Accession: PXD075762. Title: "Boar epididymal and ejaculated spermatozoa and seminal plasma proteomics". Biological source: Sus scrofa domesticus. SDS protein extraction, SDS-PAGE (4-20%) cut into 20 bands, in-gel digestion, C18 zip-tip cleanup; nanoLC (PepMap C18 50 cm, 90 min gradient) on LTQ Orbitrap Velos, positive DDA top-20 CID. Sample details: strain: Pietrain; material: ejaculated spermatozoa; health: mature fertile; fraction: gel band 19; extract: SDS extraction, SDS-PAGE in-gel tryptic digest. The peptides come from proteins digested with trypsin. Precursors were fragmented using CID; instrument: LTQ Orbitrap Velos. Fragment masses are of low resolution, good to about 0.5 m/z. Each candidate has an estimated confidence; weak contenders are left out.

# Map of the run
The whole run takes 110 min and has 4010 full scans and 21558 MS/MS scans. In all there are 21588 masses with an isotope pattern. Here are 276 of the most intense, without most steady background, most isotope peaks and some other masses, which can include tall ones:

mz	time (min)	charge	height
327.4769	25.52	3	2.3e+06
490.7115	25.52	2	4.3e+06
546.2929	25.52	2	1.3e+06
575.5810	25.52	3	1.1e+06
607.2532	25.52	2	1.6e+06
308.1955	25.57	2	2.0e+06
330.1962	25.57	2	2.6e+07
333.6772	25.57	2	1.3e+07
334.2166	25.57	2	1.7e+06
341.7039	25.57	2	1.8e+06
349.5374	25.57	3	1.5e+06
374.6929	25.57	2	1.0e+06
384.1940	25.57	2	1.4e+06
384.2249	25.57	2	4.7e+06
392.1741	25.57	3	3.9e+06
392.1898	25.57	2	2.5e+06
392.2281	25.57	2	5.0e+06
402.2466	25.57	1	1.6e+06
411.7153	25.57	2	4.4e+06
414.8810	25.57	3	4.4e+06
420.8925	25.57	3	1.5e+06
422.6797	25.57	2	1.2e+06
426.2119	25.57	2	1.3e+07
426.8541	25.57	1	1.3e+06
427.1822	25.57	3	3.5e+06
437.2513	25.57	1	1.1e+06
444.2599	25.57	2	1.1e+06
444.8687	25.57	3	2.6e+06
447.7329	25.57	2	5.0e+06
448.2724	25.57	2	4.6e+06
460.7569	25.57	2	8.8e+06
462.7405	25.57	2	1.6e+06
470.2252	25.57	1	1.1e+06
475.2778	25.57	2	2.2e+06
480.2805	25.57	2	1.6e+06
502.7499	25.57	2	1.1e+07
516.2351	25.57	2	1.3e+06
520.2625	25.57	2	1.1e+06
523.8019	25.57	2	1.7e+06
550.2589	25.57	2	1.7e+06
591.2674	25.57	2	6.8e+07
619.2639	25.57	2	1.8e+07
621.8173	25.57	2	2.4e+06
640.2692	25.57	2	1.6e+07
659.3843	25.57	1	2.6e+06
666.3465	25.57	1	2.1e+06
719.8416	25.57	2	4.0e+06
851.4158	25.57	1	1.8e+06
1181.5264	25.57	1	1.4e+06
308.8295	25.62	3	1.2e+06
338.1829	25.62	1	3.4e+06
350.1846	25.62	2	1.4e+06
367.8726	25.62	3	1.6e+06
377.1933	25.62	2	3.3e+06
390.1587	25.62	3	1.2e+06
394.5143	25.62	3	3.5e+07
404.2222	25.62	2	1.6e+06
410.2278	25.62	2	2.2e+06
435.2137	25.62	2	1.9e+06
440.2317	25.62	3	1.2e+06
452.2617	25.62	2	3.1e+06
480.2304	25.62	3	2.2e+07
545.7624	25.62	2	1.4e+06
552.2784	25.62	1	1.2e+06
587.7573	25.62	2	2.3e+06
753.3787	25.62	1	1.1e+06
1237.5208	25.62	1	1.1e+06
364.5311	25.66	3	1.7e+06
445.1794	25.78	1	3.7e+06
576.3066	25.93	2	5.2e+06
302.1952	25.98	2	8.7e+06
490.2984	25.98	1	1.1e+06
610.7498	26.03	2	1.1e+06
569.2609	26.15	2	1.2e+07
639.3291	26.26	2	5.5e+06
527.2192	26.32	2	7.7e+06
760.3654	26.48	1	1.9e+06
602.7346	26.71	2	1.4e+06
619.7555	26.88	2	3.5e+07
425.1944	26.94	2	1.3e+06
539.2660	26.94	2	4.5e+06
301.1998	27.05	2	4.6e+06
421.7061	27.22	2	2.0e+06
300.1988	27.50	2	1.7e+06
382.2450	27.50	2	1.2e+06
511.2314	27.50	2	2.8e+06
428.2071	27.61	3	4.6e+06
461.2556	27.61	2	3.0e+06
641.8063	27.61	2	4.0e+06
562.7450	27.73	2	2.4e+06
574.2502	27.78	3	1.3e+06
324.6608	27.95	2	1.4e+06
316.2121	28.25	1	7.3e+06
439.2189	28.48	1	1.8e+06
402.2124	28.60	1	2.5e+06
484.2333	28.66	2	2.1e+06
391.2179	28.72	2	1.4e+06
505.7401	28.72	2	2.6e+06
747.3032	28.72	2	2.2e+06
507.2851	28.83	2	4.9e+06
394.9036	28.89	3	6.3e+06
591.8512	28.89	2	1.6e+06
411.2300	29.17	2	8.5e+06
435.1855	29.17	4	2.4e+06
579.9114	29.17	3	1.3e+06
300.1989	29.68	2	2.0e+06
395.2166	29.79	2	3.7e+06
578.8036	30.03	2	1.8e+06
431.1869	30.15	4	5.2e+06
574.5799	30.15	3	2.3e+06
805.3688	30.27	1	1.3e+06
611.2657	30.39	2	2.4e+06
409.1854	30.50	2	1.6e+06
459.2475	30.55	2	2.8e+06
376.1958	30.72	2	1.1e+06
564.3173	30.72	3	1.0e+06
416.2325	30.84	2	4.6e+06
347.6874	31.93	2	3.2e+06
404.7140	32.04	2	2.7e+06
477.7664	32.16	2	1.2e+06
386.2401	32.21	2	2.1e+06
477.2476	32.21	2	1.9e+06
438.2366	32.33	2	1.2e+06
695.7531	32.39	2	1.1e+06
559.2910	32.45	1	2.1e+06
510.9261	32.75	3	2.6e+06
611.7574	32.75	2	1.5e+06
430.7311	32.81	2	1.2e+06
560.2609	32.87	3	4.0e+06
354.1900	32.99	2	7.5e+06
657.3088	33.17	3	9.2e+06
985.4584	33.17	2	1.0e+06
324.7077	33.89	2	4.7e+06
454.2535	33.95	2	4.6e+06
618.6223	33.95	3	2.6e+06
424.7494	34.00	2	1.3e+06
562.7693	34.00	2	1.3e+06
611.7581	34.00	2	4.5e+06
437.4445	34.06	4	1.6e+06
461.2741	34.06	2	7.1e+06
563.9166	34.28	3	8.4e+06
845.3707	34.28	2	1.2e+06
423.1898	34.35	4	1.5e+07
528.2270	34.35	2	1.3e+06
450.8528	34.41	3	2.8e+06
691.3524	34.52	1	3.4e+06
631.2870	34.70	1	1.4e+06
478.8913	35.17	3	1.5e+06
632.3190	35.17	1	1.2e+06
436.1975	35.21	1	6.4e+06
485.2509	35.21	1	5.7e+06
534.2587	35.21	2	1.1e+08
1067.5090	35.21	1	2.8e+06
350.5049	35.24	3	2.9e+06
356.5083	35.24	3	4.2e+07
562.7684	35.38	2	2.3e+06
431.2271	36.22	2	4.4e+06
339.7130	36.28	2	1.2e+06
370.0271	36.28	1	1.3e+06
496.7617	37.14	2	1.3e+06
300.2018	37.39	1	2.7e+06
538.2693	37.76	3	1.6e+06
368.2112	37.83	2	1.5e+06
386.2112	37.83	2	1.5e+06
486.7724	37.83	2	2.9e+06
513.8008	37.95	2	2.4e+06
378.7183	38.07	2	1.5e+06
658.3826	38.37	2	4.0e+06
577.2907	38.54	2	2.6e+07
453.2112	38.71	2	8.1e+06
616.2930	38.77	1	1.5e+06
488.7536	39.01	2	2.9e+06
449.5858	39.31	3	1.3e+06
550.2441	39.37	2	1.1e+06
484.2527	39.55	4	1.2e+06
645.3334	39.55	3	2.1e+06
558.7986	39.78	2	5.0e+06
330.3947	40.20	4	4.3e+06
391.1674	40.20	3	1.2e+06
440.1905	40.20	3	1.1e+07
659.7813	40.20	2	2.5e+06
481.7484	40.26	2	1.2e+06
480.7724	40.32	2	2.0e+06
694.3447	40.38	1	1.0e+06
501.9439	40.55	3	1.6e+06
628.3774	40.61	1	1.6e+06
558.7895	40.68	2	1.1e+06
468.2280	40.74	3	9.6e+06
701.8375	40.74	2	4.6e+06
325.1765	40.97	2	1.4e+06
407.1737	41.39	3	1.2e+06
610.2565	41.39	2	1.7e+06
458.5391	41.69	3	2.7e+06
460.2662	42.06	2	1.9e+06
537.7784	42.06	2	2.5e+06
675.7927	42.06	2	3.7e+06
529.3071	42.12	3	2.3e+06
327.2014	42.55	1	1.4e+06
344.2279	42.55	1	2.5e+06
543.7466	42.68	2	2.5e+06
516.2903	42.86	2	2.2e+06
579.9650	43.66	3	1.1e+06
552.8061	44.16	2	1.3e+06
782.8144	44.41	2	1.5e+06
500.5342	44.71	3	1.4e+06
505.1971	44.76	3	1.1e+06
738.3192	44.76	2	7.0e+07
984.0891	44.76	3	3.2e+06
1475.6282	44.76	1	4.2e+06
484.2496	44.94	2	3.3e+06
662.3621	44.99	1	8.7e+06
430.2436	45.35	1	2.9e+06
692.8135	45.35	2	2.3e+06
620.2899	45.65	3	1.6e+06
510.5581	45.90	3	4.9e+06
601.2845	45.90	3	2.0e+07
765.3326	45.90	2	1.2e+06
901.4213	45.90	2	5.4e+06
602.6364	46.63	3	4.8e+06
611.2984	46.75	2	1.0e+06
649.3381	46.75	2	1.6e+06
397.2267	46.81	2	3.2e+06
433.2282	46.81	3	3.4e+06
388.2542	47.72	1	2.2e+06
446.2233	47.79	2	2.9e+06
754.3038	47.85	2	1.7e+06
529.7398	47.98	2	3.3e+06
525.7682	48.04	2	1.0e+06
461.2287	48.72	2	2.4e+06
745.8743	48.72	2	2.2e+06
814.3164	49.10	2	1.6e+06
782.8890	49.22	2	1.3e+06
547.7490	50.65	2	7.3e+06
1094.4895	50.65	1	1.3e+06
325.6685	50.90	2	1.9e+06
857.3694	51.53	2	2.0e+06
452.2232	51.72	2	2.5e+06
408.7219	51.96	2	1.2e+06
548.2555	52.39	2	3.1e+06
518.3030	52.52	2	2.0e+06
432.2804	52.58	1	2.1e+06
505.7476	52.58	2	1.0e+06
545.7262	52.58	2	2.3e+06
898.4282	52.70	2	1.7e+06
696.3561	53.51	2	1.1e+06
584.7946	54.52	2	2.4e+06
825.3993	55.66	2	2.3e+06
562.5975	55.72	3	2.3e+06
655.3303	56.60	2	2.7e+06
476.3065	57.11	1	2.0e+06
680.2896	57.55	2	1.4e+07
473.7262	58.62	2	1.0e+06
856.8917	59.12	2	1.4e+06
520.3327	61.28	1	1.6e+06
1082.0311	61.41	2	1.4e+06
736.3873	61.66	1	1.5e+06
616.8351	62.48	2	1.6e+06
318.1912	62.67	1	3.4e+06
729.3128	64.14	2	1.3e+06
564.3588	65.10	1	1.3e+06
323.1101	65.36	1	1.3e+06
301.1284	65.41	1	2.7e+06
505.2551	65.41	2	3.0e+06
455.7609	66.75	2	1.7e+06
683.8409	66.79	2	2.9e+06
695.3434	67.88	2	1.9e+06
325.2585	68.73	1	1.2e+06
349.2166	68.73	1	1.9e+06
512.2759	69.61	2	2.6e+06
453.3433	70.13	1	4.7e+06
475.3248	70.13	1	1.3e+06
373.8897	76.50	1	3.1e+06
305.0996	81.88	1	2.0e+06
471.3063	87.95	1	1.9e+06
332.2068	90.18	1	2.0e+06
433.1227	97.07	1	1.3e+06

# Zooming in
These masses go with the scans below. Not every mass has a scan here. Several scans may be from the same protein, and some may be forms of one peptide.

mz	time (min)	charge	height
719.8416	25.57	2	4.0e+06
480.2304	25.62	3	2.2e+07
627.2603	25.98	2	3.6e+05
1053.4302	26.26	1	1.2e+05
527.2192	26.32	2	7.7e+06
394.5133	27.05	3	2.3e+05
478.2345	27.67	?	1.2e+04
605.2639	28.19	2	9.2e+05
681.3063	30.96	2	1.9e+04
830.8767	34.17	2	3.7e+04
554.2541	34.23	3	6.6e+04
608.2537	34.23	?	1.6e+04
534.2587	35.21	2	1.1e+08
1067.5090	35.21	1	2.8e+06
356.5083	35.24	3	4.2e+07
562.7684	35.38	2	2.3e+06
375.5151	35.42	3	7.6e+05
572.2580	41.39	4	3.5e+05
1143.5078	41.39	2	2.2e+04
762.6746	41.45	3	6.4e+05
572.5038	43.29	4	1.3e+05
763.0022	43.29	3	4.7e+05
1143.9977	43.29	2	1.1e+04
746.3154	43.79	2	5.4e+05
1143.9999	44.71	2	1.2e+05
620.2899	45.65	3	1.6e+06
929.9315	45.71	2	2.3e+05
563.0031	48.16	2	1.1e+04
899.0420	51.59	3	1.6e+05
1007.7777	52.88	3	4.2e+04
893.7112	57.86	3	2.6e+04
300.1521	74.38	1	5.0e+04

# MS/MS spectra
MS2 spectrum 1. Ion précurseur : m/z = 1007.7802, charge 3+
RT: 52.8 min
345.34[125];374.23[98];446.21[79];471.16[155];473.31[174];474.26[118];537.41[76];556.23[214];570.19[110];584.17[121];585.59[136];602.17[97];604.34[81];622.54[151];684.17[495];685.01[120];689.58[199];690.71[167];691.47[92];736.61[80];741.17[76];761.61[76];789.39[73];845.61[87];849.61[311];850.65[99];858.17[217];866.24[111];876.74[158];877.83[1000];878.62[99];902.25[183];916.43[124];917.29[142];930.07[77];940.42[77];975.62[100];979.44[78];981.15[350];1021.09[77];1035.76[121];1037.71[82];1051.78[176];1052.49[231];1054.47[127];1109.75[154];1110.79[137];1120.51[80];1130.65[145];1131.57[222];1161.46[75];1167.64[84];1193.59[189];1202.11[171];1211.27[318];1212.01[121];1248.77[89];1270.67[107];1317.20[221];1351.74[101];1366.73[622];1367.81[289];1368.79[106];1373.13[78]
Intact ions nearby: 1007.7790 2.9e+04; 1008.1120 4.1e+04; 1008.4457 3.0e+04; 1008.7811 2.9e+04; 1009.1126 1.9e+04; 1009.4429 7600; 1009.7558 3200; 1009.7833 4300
Best candidate: EM[Oxidation]DPIC[Carbamidomethyl]GTNGKSYAN[Deamidated]PC[Carbamidomethyl]IFC[Carbamidomethyl]SEKLGR [45%] / EM[Oxidation]DPIC[Carbamidomethyl]GTN[Deamidated]GKSYANPC[Carbamidomethyl]IFC[Carbamidomethyl]SEKLGR [45%]
Assignments for the first candidate: {"345.34": "y3", "374.23": "b3-18", "684.17": "y11^2", "689.58": "y6", "849.61": "y7", "850.65": "y7+i", "877.83": "y23^3", "902.25": "y15^2", "1051.78": "y18^2", "1109.75": "y9", "1110.79": "y9+i", "1130.65": "y20^2", "1366.73": "y11", "1367.81": "y11+i", "1373.13": "y24^2"}

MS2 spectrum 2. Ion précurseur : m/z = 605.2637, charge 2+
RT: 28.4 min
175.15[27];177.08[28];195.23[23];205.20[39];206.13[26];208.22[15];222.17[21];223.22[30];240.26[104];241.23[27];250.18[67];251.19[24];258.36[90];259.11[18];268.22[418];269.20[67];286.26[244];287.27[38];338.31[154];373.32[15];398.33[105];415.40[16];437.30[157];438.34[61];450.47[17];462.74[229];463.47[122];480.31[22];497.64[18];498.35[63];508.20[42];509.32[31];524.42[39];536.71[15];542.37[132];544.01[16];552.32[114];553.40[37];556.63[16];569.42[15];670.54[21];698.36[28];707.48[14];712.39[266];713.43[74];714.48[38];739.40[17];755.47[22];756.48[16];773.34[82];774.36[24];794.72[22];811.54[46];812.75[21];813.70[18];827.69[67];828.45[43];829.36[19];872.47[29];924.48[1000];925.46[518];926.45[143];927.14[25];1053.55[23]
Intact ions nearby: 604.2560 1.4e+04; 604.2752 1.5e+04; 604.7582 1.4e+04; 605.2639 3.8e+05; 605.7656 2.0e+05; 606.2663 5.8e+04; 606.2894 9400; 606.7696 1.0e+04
Best candidate: [Formyl]-KEPDC[Carbamidomethyl]DVYR [80%] / K[Formyl]EPDC[Carbamidomethyl]DVYR [5%]
Assignments for the first candidate: {"175.15": "y1", "258.36": "a2", "268.22": "b2-18", "286.26": "b2", "338.31": "y2", "437.30": "y3", "438.34": "y3+i", "462.74": "y7^2", "480.31": "b4-18", "498.35": "b4", "552.32": "y4", "553.40": "y4+i", "712.39": "y5", "713.43": "y5+i", "755.47": "b6-18", "773.34": "b6", "774.36": "b6+i", "872.47": "b7", "924.48": "y7", "925.46": "y7+i", "1053.55": "y8"}

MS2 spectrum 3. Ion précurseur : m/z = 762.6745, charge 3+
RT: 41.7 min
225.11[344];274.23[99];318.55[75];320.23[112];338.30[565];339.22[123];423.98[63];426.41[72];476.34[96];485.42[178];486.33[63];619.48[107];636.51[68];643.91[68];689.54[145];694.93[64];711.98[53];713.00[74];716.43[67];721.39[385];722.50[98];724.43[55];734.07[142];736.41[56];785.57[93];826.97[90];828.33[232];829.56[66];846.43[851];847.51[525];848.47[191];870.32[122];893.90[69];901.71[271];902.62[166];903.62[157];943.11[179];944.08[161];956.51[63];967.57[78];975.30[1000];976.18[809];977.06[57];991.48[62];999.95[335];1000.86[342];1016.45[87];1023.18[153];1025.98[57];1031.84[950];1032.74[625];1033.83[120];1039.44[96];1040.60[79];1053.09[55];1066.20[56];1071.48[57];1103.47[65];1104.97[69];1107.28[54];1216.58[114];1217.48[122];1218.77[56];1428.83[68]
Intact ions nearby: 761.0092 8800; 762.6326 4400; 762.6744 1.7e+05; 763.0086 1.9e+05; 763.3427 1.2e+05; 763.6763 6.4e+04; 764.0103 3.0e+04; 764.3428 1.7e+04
Best candidate: SHLFFC[Carbamidomethyl]TREM[Oxidation]DPIC[Carbamidomethyl]GTNGK [99%]
Assignments: {"225.11": "b2", "320.23": "b3-18", "338.30": "b3", "423.98": "y8^2", "476.34": "y5", "485.42": "b4", "486.33": "b4+i", "619.48": "y11^2", "636.51": "y6", "711.98": "b11-18^2", "734.07": "y18^3", "828.33": "y14^2 or y8-18", "846.43": "y8", "847.51": "y8+i", "901.71": "y15^2", "975.30": "y16^2", "1031.84": "y17^2"}

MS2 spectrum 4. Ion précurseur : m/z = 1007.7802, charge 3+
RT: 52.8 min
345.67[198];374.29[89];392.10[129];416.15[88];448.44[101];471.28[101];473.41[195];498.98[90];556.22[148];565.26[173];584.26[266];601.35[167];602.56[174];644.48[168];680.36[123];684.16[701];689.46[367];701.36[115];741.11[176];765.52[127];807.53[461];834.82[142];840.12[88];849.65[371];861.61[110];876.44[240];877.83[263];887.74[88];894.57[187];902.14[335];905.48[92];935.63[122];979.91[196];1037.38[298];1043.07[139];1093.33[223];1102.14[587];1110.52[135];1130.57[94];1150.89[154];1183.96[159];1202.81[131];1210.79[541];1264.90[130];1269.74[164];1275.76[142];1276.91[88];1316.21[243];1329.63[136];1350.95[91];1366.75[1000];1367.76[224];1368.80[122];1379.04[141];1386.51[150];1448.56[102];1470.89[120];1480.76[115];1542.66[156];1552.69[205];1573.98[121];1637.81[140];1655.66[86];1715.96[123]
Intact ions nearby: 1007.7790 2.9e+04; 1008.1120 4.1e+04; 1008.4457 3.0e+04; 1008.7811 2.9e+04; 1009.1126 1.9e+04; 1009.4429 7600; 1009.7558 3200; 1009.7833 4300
Best candidate: EM[Oxidation]DPIC[Carbamidomethyl]GTN[Deamidated]GKSYANPC[Carbamidomethyl]IFC[Carbamidomethyl]SEKLGR [65%] / EM[Oxidation]DPIC[Carbamidomethyl]GTNGKSYAN[Deamidated]PC[Carbamidomethyl]IFC[Carbamidomethyl]SEKLGR [25%]
Assignments for the first candidate: {"345.67": "y6^2 or y3", "374.29": "b3-18", "392.10": "b3", "471.28": "b4-18", "473.41": "y4", "498.98": "y8^2", "602.56": "y5 or b5", "644.48": "y16^3", "684.16": "y11^2", "689.46": "y6", "741.11": "y12^2", "807.53": "y21^3", "849.65": "y7", "1102.14": "y19^2", "1130.57": "y20^2", "1210.79": "y21^2 or b21^2", "1269.74": "y10", "1366.75": "y11", "1367.76": "y11+i", "1470.89": "b13", "1480.76": "y12", "1637.81": "b15-18", "1655.66": "b15"}

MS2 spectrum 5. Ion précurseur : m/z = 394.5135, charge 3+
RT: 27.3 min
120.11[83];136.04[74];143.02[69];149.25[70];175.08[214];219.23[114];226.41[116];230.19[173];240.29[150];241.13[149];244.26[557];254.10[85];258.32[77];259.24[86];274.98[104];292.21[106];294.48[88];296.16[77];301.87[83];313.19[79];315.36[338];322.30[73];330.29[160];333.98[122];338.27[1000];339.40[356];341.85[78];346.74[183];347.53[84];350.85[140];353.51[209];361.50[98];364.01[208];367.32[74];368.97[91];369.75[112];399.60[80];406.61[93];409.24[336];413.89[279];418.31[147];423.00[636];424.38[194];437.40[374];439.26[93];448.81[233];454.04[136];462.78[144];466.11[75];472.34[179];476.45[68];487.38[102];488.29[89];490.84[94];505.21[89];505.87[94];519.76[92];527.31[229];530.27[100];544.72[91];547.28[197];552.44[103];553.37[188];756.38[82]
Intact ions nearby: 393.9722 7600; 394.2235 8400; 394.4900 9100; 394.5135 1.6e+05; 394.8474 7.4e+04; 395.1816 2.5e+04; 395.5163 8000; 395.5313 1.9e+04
Best candidate: KEPDC[Carbamidomethyl]DVYR [99%]
Assignments: {"136.04": "imm(Y)", "175.08": "y1", "230.19": "a2", "240.29": "b2-18", "258.32": "b2", "315.36": "b5^2", "338.27": "y2", "423.00": "b7^2", "437.40": "y3", "462.78": "y7^2", "527.31": "y8^2", "552.44": "y4"}

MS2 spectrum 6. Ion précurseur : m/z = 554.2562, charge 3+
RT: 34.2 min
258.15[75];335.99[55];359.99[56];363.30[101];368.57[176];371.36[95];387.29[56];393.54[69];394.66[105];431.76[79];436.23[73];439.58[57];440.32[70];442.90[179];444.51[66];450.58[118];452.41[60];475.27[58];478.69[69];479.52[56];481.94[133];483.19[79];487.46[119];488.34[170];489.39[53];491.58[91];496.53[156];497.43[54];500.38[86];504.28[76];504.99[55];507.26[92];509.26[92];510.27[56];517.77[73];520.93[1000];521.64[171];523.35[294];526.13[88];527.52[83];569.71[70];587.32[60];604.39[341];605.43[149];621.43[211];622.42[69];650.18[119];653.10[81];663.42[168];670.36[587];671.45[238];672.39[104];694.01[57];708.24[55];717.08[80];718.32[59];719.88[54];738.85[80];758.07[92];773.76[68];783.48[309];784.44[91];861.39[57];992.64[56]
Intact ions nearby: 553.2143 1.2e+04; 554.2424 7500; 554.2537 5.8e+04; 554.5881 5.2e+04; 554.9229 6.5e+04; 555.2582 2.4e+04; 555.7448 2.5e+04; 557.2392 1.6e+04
Best candidate: GKSYANPC[Carbamidomethyl]IFC[Carbamidomethyl]SEK [90%]
Assignments: {"359.99": "b7^2", "363.30": "y3", "436.23": "b4", "487.46": "b9-18^2", "496.53": "b9^2", "507.26": "b5", "520.93": "y8^2", "523.35": "y4", "604.39": "b6-17 or y10-18^2", "621.43": "b6", "622.42": "b6+i", "650.18": "b11^2", "670.36": "y5", "671.45": "y5+i", "758.07": "b13^2", "783.48": "y6", "784.44": "y6+i"}

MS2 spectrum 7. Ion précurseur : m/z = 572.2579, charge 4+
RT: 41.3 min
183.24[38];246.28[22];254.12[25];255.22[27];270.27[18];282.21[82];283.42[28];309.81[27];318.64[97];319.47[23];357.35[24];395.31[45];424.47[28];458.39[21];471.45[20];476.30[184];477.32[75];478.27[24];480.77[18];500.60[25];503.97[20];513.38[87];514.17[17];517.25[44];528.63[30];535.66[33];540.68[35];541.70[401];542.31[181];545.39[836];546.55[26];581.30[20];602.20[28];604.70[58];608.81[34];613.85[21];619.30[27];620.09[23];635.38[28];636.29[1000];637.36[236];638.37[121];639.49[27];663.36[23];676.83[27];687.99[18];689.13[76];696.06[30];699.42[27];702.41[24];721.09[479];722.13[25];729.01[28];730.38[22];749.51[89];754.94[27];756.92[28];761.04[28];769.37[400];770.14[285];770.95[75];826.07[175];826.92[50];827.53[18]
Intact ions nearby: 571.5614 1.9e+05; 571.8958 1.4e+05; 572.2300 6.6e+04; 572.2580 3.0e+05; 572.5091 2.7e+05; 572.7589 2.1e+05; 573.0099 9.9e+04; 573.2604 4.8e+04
Best candidate: no peptide assigned

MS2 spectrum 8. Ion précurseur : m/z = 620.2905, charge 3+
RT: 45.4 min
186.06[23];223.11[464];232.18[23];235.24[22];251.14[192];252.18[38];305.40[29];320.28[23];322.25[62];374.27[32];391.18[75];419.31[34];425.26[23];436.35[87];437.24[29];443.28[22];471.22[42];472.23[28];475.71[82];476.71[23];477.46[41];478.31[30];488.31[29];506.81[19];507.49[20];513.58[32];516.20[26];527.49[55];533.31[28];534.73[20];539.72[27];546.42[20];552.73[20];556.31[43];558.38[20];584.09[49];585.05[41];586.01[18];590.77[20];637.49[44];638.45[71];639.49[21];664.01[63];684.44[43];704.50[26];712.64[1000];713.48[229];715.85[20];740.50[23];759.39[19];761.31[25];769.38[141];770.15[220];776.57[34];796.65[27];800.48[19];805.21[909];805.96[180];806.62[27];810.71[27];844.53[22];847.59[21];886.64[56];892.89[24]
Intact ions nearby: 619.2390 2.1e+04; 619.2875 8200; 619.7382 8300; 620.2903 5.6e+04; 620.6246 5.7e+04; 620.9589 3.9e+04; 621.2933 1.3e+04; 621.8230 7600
Best candidate: SYANPC[Carbamidomethyl]IFC[Carbamidomethyl]SEK[Carbamidomethyl]LGR [55%] / SYANPC[Carbamidomethyl]IFC[Carbamidomethyl]SE[Carbamidomethyl]KLGR [15%] / something else [30%]
Assignments for the first candidate: {"223.11": "a2", "232.18": "y2", "251.14": "b2", "322.25": "b3", "436.35": "b4", "437.24": "b4+i", "475.71": "y11^3", "527.49": "y8^2", "533.31": "b5", "584.09": "y9^2", "664.01": "y10^2", "712.64": "y11^2", "769.38": "y12^2", "805.21": "y13^2", "886.64": "y14^2"}

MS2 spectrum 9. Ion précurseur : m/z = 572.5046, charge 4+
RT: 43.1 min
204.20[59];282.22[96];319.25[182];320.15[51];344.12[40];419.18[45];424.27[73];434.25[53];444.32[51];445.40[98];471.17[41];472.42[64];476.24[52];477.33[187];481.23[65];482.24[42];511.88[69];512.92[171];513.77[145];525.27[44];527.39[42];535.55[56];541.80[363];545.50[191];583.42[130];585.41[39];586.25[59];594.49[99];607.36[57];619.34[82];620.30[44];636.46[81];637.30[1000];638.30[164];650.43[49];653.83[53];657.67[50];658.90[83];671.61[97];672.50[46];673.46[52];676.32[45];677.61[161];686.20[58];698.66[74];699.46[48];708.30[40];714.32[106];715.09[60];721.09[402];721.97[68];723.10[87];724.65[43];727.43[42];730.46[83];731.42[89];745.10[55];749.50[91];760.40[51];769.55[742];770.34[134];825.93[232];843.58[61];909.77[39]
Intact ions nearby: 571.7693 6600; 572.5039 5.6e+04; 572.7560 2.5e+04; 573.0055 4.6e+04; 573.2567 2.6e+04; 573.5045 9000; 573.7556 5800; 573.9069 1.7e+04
Best candidate: SHLFFC[Carbamidomethyl]TREM[Oxidation]DPIC[Carbamidomethyl]GTN[Deamidated]GK [85%] / something else [15%]
Assignments: {"204.20": "y2", "319.25": "y3", "477.33": "y5", "619.34": "y6-18", "637.30": "y6", "638.30": "y6+i", "721.09": "b11^2", "769.55": "b12^2", "825.93": "b13^2"}

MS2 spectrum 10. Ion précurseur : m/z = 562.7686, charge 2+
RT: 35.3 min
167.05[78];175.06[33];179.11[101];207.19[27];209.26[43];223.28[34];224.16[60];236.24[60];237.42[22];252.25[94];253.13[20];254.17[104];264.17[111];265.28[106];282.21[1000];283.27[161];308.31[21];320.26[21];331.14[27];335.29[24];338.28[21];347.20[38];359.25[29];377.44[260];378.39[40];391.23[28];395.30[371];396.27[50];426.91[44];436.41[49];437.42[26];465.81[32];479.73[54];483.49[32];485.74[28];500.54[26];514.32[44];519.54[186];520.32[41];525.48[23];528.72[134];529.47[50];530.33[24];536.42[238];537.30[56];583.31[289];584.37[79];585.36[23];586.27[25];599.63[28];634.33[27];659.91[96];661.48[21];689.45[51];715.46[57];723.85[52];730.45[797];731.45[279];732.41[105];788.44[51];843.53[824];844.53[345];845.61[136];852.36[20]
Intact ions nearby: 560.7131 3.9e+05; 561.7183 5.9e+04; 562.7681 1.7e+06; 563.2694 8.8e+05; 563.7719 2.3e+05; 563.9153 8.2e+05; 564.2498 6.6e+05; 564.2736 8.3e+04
Best candidate: SH[Carbamidomethyl]LFFC[Carbamidomethyl]TR [90%]
Assignments: {"254.17": "a2", "264.17": "b2-18", "282.21": "b2", "395.30": "b3", "396.27": "b3+i", "436.41": "y3", "514.32": "a4", "519.54": "y7^2", "583.31": "y4", "584.37": "y4+i", "689.45": "b5", "730.45": "y5", "731.45": "y5+i", "843.53": "y6", "844.53": "y6+i"}

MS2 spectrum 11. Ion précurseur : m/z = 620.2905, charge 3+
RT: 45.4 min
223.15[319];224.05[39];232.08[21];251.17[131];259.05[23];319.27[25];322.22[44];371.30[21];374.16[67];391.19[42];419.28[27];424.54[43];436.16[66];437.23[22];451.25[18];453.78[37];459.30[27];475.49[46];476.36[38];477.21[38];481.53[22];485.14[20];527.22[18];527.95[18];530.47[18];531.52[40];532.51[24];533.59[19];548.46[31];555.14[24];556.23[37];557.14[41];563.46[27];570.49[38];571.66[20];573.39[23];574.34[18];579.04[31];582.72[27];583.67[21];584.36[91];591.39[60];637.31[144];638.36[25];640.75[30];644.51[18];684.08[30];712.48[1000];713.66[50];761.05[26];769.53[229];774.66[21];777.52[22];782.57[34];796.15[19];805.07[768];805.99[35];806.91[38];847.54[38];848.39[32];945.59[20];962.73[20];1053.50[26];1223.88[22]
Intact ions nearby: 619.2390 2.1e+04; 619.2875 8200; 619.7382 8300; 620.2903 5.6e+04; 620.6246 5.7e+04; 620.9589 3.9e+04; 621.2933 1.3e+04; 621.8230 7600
Best candidate: SYANPC[Carbamidomethyl]IFC[Carbamidomethyl]SEK[Carbamidomethyl]LGR [70%] / something else [30%]
Assignments: {"223.15": "a2", "232.08": "y2", "251.17": "b2", "322.22": "b3", "419.28": "b4-17", "436.16": "b4", "437.23": "b4+i", "453.78": "y7^2", "712.48": "y11^2", "769.53": "y12^2", "805.07": "y13^2", "1053.50": "y8"}

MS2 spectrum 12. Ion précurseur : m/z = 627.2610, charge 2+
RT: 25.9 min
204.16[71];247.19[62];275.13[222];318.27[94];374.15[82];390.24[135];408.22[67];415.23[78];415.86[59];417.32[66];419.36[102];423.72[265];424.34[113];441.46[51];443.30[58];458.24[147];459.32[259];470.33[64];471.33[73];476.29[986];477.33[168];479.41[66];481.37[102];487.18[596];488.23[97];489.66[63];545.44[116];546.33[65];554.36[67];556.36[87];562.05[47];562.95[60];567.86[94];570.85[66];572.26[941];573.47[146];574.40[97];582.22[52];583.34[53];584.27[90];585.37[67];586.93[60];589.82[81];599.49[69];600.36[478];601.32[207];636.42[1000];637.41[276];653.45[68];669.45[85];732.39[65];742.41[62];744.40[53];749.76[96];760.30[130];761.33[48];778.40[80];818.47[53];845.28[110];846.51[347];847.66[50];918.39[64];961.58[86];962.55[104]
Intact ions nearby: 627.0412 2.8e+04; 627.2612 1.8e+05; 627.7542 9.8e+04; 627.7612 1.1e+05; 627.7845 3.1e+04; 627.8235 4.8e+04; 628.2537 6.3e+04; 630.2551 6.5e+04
Relative to scan 3, the neutral mass is about 1032.49 Da lighter. Recurring here: scan 3's y5, y6 and y8.
Best candidate: EM[Dioxidation]DPIC[Carbamidomethyl]GTNGK [90%]
Assignments: {"204.16": "y2", "275.13": "b2-18", "318.27": "y3", "390.24": "b3-18", "408.22": "b3", "419.36": "y4", "459.32": "y5-17", "476.29": "y5", "477.33": "y5+i", "481.37": "y9^2", "487.18": "b4-18", "488.23": "b4-18+i", "562.95": "y10^2", "600.36": "b5-18", "601.32": "b5-18+i", "636.42": "y6", "637.41": "y6+i", "732.39": "y7-17", "760.30": "b6-18", "761.33": "b6-18+i", "778.40": "b6", "846.51": "y8", "847.66": "y8+i", "918.39": "b8-18", "961.58": "y9"}

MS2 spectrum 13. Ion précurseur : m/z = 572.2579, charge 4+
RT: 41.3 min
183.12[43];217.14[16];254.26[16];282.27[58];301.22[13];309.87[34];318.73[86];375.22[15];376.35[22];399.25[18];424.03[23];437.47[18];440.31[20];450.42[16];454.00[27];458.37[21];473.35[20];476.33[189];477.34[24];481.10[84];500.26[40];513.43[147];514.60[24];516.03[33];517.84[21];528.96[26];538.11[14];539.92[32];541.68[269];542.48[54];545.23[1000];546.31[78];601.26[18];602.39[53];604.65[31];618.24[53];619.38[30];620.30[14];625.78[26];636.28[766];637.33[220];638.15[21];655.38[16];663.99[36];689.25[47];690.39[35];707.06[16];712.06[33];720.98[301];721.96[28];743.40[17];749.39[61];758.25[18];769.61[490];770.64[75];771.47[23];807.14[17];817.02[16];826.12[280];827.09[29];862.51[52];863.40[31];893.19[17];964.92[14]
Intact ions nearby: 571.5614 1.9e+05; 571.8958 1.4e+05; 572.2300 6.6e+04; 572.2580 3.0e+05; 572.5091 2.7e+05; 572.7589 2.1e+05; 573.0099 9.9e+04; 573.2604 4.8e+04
Compared with scan 9, this peptide measures about 0.99 Da lighter. The peaks in common include that scan's b11^2, b12^2 and b13^2.
Best candidate: SHLFFC[Carbamidomethyl]TREM[Oxidation]DPIC[Carbamidomethyl]GTNGK [85%] / something else [15%]
Assignments: {"318.73": "y6^2", "476.33": "y5", "477.34": "y5+i", "481.10": "y9^2 or b11^3", "513.43": "b12^3", "618.24": "y6-18", "636.28": "y6", "637.33": "y6+i", "720.98": "b11^2", "749.39": "y7", "769.61": "b12^2", "826.12": "b13^2"}

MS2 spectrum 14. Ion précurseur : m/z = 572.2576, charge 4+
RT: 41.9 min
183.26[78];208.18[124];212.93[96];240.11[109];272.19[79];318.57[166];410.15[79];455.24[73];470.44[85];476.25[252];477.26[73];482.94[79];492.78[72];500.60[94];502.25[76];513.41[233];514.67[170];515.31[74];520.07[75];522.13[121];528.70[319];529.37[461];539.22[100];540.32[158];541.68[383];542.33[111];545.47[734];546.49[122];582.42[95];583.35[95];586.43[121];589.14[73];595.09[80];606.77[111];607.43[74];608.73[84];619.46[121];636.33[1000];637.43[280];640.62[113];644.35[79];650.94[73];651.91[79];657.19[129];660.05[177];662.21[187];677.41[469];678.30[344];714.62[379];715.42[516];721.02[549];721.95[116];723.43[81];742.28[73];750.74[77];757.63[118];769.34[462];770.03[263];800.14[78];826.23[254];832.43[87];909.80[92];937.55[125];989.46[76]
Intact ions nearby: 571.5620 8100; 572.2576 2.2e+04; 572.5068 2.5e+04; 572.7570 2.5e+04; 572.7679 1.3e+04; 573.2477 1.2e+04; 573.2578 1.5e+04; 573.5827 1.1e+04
Best candidate: SHLFFC[Carbamidomethyl]TREM[Oxidation]DPIC[Carbamidomethyl]GTNGK [35%] / something else [65%]
Assignments: {"476.25": "y5", "477.26": "y5+i", "513.41": "b12^3", "619.46": "y11^2", "636.33": "y6", "637.43": "y6+i", "657.19": "b16^3", "721.02": "b11^2", "769.34": "b12^2", "826.23": "b13^2"}

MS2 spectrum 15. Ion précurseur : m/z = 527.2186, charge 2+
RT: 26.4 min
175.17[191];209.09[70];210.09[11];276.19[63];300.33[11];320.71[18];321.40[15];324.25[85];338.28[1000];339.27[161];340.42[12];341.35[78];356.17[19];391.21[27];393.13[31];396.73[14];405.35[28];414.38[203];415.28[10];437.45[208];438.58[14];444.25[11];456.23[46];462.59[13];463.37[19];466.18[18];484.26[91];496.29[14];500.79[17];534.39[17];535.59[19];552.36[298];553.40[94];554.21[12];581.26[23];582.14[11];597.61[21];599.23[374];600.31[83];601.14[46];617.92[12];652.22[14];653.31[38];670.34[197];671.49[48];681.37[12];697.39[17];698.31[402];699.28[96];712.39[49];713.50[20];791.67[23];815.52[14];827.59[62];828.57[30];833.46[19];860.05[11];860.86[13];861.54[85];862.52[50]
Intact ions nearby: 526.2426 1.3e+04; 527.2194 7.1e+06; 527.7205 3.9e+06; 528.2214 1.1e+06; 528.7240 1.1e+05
Against scan 5, this peptide measures about 128.10 Da lighter. Recurring here: scan 5's y1, y2, y3 and y4.
Best candidate: EPDC[Carbamidomethyl]DVYR [98%]
Assignments: {"175.17": "y1", "209.09": "b2-18", "324.25": "b3-18", "338.28": "y2", "405.35": "y6-18^2", "414.38": "y6^2", "437.45": "y3", "438.58": "y3+i", "484.26": "b4-18", "552.36": "y4", "553.40": "y4+i", "599.23": "b5-18", "600.31": "b5-18+i", "698.31": "b6-18", "699.28": "b6-18+i", "712.39": "y5", "713.50": "y5+i", "861.54": "b7-18", "862.52": "b7-18+i"}

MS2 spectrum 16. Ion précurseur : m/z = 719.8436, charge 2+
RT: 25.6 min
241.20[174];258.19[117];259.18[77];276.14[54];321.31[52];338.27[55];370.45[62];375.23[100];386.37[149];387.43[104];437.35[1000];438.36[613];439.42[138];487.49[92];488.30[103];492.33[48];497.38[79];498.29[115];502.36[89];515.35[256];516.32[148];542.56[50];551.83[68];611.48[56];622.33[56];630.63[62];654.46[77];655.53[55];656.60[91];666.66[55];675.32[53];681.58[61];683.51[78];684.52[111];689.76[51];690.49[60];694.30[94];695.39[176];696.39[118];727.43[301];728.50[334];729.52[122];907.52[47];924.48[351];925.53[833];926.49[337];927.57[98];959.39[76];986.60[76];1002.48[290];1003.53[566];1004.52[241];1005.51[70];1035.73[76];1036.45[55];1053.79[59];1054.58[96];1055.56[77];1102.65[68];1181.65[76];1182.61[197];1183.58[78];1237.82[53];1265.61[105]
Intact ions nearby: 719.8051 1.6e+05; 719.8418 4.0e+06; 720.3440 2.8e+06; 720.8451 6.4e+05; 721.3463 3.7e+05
Compared with scan 5, the neutral mass is about 257.15 Da heavier. Shared peaks include that scan's y2 and y3. Moved by the same mass: that scan's b2 to 515.35 (b4 here).
Best candidate: TRKEPDC[Carbamidomethyl]DVYR [99%]
Assignments: {"241.20": "b2-17", "258.19": "b2", "338.27": "y2", "386.37": "b3", "437.35": "y3", "487.49": "a4", "497.38": "b4-18", "498.29": "b4-17", "515.35": "b4", "694.30": "y5-18", "695.39": "y5-17", "727.43": "b6", "924.48": "y7", "1002.48": "b8", "1036.45": "y8-17", "1181.65": "y9"}

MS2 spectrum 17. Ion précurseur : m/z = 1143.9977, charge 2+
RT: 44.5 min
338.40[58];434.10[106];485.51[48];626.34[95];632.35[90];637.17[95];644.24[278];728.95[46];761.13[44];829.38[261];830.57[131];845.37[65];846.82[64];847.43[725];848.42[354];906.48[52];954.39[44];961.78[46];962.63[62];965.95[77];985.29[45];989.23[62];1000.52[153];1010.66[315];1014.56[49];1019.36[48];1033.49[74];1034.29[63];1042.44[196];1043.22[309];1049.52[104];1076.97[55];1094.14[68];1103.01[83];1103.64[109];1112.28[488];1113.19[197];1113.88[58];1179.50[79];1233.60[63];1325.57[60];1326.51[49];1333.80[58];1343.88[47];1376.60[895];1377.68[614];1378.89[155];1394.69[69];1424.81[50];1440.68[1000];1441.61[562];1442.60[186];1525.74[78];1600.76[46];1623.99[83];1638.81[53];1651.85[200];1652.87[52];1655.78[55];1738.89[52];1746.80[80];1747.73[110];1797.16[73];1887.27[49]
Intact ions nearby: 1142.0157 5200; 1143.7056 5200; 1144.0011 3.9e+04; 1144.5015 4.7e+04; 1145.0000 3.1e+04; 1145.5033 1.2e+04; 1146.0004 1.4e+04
Best candidate: SHLFFC[Carbamidomethyl]TREM[Oxidation]DPIC[Carbamidomethyl]GTN[Deamidated]GK [65%] / something else [35%]
Assignments: {"338.40": "b3", "632.35": "b5", "637.17": "y6", "829.38": "y8-18", "830.57": "y8-18+i", "847.43": "y8", "848.42": "y8+i", "1042.44": "b17^2", "1049.52": "b8", "1325.57": "b10", "1326.51": "b10+i", "1376.60": "y12-18", "1377.68": "y12-18+i", "1394.69": "y12", "1440.68": "b11", "1441.61": "b11+i", "1638.81": "y14-17", "1655.78": "y14"}

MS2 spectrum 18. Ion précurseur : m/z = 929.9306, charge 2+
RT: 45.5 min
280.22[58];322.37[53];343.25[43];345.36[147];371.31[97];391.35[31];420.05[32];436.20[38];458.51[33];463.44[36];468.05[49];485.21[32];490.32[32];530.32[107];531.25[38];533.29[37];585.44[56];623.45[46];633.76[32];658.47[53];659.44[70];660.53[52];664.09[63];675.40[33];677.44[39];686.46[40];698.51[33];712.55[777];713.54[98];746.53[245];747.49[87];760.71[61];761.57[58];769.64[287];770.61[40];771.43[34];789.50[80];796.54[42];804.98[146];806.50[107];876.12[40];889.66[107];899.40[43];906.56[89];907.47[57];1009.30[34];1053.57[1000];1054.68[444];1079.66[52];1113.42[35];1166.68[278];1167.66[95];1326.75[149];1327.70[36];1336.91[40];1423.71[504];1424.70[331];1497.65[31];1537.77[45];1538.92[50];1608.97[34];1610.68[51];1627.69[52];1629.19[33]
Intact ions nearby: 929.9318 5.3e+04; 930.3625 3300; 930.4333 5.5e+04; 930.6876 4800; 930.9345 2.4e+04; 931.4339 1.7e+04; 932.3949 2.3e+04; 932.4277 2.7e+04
Best candidate: SYANPC[Carbamidomethyl]IFC[Carbamidomethyl]SEK[Carbamidomethyl]LGR [70%] / something else [30%]
Assignments: {"322.37": "b3", "345.36": "y3", "436.20": "b4", "530.32": "y4", "531.25": "y4+i", "533.29": "b5", "659.44": "y5", "664.09": "y10^2", "675.40": "b6-18", "712.55": "y11^2", "746.53": "y6", "747.49": "y6+i", "769.64": "y12^2", "789.50": "b7-17", "804.98": "y13^2", "806.50": "b7", "906.56": "y7", "907.47": "y7+i", "1053.57": "y8", "1054.68": "y8+i", "1113.42": "b9", "1166.68": "y9", "1167.66": "y9+i", "1326.75": "y10", "1327.70": "y10+i", "1423.71": "y11", "1424.70": "y11+i", "1497.65": "b12-17", "1537.77": "y12", "1538.92": "y12+i", "1608.97": "y13", "1627.69": "b13"}

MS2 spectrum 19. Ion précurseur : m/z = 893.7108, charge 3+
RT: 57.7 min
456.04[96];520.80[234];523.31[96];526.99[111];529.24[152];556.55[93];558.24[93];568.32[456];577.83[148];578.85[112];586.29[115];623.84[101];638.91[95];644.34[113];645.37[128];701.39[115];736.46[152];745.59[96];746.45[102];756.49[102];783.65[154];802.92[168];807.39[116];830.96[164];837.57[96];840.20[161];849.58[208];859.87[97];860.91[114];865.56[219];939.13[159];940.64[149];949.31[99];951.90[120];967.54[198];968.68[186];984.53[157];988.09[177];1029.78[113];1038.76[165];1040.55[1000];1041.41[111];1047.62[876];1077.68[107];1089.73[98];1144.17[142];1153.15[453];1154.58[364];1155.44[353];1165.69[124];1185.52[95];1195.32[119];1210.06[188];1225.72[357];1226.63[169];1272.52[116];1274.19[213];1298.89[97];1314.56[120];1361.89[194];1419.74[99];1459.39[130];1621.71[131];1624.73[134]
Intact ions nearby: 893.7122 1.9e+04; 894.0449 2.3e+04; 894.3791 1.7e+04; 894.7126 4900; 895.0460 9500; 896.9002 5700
Compared with scan 6, this peptide measures about 1018.36 Da heavier. Recurring here: that scan's y4, y6 and y8^2.
Best candidate: EMDPIC[Carbamidomethyl]GTN[Deamidated]GKSYANPC[Carbamidomethyl]IFC[Carbamidomethyl]SEK [65%] / EMDPIC[Carbamidomethyl]GTNGKSYAN[Deamidated]PC[Carbamidomethyl]IFC[Carbamidomethyl]SEK [25%] / something else [10%]
Assignments for the first candidate: {"520.80": "y8^2", "523.31": "y4", "568.32": "b5-18", "577.83": "y9^2", "586.29": "b5", "746.45": "b6", "783.65": "y6", "807.39": "y21^3", "830.96": "y14^2", "939.13": "y16^2", "949.31": "b17^2", "967.54": "y17^2", "1040.55": "y8", "1041.41": "y8+i", "1047.62": "y18^2", "1154.58": "y9", "1210.06": "y21^2", "1225.72": "y10", "1226.63": "y10+i", "1621.71": "b15-18"}

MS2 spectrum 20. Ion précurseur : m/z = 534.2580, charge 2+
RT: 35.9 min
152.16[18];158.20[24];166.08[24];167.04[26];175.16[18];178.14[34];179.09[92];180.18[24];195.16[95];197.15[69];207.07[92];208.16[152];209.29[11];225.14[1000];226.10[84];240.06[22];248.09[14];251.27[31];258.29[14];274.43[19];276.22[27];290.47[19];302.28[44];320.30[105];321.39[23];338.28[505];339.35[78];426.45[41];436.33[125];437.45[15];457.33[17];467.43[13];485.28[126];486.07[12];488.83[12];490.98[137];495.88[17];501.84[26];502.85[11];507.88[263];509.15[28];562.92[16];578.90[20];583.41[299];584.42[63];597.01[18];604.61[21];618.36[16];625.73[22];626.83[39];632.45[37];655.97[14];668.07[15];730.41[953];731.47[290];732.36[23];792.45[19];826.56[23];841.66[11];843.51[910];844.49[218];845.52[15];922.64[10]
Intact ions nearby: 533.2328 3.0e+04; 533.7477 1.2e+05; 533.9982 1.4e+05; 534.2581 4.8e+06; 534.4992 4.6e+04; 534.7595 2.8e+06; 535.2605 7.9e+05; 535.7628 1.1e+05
Compared with scan 10, this peptide measures about 57.02 Da lighter. Recurring here: scan 10's y3, y4, y5 and y6. Moved by the same mass, divided by the ion's charge: that scan's b2 to 225.14, b3 to 338.28, b5 to 632.45, y7^2 to 490.98.
Best candidate: SHLFFC[Carbamidomethyl]TR [99%]
Assignments: {"158.20": "y1-17", "175.16": "y1", "197.15": "a2", "207.07": "b2-18", "208.16": "b2-17", "225.14": "b2", "276.22": "y2", "320.30": "b3-18", "338.28": "b3", "436.33": "y3", "437.45": "y3+i", "485.28": "b4", "490.98": "y7^2", "583.41": "y4", "584.42": "y4+i", "632.45": "b5", "730.41": "y5", "731.47": "y5+i", "792.45": "b6", "826.56": "y6-17", "843.51": "y6", "844.49": "y6+i"}

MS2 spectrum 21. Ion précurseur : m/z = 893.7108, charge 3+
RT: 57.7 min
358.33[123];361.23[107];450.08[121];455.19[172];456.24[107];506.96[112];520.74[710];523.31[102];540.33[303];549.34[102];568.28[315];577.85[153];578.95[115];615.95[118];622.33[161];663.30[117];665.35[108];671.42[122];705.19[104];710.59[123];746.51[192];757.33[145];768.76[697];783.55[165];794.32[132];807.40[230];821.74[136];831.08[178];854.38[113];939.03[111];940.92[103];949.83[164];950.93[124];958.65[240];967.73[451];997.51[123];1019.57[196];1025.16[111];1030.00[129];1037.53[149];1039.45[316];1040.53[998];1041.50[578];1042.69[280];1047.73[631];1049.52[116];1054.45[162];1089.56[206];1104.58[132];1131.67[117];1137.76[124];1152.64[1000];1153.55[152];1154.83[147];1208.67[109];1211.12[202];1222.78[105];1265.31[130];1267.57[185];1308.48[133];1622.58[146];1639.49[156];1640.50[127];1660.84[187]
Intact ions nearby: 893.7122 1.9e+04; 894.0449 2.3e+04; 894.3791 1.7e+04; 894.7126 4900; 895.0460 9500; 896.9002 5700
Compared with scan 6, the neutral mass is about 1018.36 Da heavier. The peaks in common include scan 6's y4, y6 and y8^2.
Best candidate: EMDPIC[Carbamidomethyl]GTN[Deamidated]GKSYANPC[Carbamidomethyl]IFC[Carbamidomethyl]SEK [85%] / something else [15%]
Assignments: {"358.33": "b3-18", "520.74": "y8^2", "523.31": "y4", "568.28": "b5-18", "577.85": "y9^2", "746.51": "b6", "768.76": "y20^3", "783.55": "y6", "807.40": "y21^3", "831.08": "y14^2", "939.03": "y16^2", "967.73": "y17^2", "1019.57": "b9", "1040.53": "y8", "1041.50": "y8+i", "1047.73": "y18^2", "1152.64": "y20^2", "1154.83": "y9", "1208.67": "y10-17", "1660.84": "y14"}

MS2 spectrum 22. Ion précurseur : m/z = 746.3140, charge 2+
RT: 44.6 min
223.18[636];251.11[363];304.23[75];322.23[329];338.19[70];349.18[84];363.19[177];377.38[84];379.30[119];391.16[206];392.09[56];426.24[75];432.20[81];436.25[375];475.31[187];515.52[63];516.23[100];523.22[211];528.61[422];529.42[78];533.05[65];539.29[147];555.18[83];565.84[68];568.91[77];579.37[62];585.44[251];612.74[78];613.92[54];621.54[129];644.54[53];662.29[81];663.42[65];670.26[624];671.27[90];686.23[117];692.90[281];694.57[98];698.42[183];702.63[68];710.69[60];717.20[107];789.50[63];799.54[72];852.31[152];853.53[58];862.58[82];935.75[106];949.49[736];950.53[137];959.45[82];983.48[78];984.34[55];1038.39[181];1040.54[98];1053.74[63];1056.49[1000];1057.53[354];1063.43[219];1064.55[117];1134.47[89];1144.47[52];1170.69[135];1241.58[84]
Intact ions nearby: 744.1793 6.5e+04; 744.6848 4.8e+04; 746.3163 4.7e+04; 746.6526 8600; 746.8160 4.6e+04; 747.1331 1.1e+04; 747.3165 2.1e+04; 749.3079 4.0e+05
Best candidate: no confident match

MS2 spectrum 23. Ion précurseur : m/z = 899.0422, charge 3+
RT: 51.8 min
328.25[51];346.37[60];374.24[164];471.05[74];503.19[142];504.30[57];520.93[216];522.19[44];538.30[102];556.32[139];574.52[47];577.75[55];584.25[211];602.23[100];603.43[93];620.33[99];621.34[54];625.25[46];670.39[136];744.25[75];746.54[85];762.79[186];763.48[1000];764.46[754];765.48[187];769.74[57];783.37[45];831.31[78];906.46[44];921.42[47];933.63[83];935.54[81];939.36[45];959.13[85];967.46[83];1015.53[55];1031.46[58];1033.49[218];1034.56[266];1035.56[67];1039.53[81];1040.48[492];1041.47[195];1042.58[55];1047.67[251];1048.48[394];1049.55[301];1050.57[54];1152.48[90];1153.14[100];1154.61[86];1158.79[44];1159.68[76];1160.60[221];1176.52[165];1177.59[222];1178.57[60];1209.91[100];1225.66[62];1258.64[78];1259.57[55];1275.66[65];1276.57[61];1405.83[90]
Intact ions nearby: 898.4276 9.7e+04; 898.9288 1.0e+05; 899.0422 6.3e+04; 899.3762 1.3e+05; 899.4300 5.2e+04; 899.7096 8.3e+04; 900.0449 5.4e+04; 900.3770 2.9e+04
Against scan 21, the neutral mass is about 15.99 Da heavier. Recurring here: scan 21's y6, y8, y8^2, y9, y9^2, y17^2, y18^2 and y20^2.
Best candidate: EM[Oxidation]DPIC[Carbamidomethyl]GTN[Deamidated]GKSYANPC[Carbamidomethyl]IFC[Carbamidomethyl]SEK [95%]
Assignments: {"374.24": "b3-18", "520.93": "y8^2", "577.75": "y9^2", "584.25": "b5-18", "602.23": "b5", "670.39": "y5", "744.25": "b6-18", "783.37": "y6", "967.46": "y17^2", "1040.48": "y8", "1041.47": "y8+i", "1047.67": "y18^2", "1152.48": "y20^2", "1154.61": "y9", "1209.91": "y21^2", "1225.66": "y10"}

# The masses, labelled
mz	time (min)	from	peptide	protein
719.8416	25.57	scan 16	TRKEPDC[Carbamidomethyl]DVYR	Sperm-associated acrosin inhibitor (P26461)
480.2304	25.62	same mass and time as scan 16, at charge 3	TRKEPDC[Carbamidomethyl]DVYR	Sperm-associated acrosin inhibitor (P26461)
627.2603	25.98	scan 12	EM[Dioxidation]DPIC[Carbamidomethyl]GTNGK	Sperm-associated acrosin inhibitor (P26461)
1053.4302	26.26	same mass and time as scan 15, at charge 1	EPDC[Carbamidomethyl]DVYR	Sperm-associated acrosin inhibitor (P26461)
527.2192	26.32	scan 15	EPDC[Carbamidomethyl]DVYR	Sperm-associated acrosin inhibitor (P26461)
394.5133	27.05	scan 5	KEPDC[Carbamidomethyl]DVYR	Sperm-associated acrosin inhibitor (P26461)
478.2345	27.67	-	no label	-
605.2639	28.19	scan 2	[Formyl]-KEPDC[Carbamidomethyl]DVYR (site uncertain)	Sperm-associated acrosin inhibitor (P26461)
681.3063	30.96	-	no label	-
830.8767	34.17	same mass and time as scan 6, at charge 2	GKSYANPC[Carbamidomethyl]IFC[Carbamidomethyl]SEK	Sperm-associated acrosin inhibitor (P26461)
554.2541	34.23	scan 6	GKSYANPC[Carbamidomethyl]IFC[Carbamidomethyl]SEK	Sperm-associated acrosin inhibitor (P26461)
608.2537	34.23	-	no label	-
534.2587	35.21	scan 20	SHLFFC[Carbamidomethyl]TR	Sperm-associated acrosin inhibitor (P26461)
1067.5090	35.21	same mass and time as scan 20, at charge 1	SHLFFC[Carbamidomethyl]TR	Sperm-associated acrosin inhibitor (P26461)
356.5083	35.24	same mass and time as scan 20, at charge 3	SHLFFC[Carbamidomethyl]TR	Sperm-associated acrosin inhibitor (P26461)
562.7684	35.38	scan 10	SH[Carbamidomethyl]LFFC[Carbamidomethyl]TR	Sperm-associated acrosin inhibitor (P26461)
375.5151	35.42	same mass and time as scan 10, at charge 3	SH[Carbamidomethyl]LFFC[Carbamidomethyl]TR	Sperm-associated acrosin inhibitor (P26461)
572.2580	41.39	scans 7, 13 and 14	SHLFFC[Carbamidomethyl]TREM[Oxidation]DPIC[Carbamidomethyl]GTNGK	Sperm-associated acrosin inhibitor (P26461)
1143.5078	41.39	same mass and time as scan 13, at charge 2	SHLFFC[Carbamidomethyl]TREM[Oxidation]DPIC[Carbamidomethyl]GTNGK	Sperm-associated acrosin inhibitor (P26461)
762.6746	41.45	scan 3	SHLFFC[Carbamidomethyl]TREM[Oxidation]DPIC[Carbamidomethyl]GTNGK	Sperm-associated acrosin inhibitor (P26461)
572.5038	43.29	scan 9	SHLFFC[Carbamidomethyl]TREM[Oxidation]DPIC[Carbamidomethyl]GTN[Deamidated]GK	Sperm-associated acrosin inhibitor (P26461)
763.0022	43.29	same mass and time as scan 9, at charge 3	SHLFFC[Carbamidomethyl]TREM[Oxidation]DPIC[Carbamidomethyl]GTN[Deamidated]GK	Sperm-associated acrosin inhibitor (P26461)
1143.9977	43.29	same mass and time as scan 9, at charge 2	SHLFFC[Carbamidomethyl]TREM[Oxidation]DPIC[Carbamidomethyl]GTN[Deamidated]GK	Sperm-associated acrosin inhibitor (P26461)
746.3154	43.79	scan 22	no label	-
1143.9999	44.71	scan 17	SHLFFC[Carbamidomethyl]TREM[Oxidation]DPIC[Carbamidomethyl]GTN[Deamidated]GK (uncertain)	Sperm-associated acrosin inhibitor (P26461), if the peptide is right
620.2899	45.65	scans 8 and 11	SYANPC[Carbamidomethyl]IFC[Carbamidomethyl]SEK[Carbamidomethyl]LGR (uncertain)	Sperm-associated acrosin inhibitor (P26461), if the peptide is right
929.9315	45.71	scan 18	SYANPC[Carbamidomethyl]IFC[Carbamidomethyl]SEK[Carbamidomethyl]LGR (uncertain)	Sperm-associated acrosin inhibitor (P26461), if the peptide is right
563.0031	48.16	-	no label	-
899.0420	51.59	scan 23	EM[Oxidation]DPIC[Carbamidomethyl]GTN[Deamidated]GKSYANPC[Carbamidomethyl]IFC[Carbamidomethyl]SEK	Sperm-associated acrosin inhibitor (P26461)
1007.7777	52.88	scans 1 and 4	EM[Oxidation]DPIC[Carbamidomethyl]GTN[Deamidated]GKSYANPC[Carbamidomethyl]IFC[Carbamidomethyl]SEKLGR (site uncertain)	Sperm-associated acrosin inhibitor (P26461)
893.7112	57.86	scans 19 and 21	EMDPIC[Carbamidomethyl]GTN[Deamidated]GKSYANPC[Carbamidomethyl]IFC[Carbamidomethyl]SEK	Sperm-associated acrosin inhibitor (P26461)
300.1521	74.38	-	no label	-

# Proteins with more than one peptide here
- Scans 1, 2, 3, 4, 5, 6, 9, 10, 12, 13, 15, 16, 19, 20, 21 and 23: 9 peptides of Sperm-associated acrosin inhibitor (P26461). These scans cover residues 32-76 of its 97 residues. Scans 8, 11, 14, 17 and 18 may belong here too.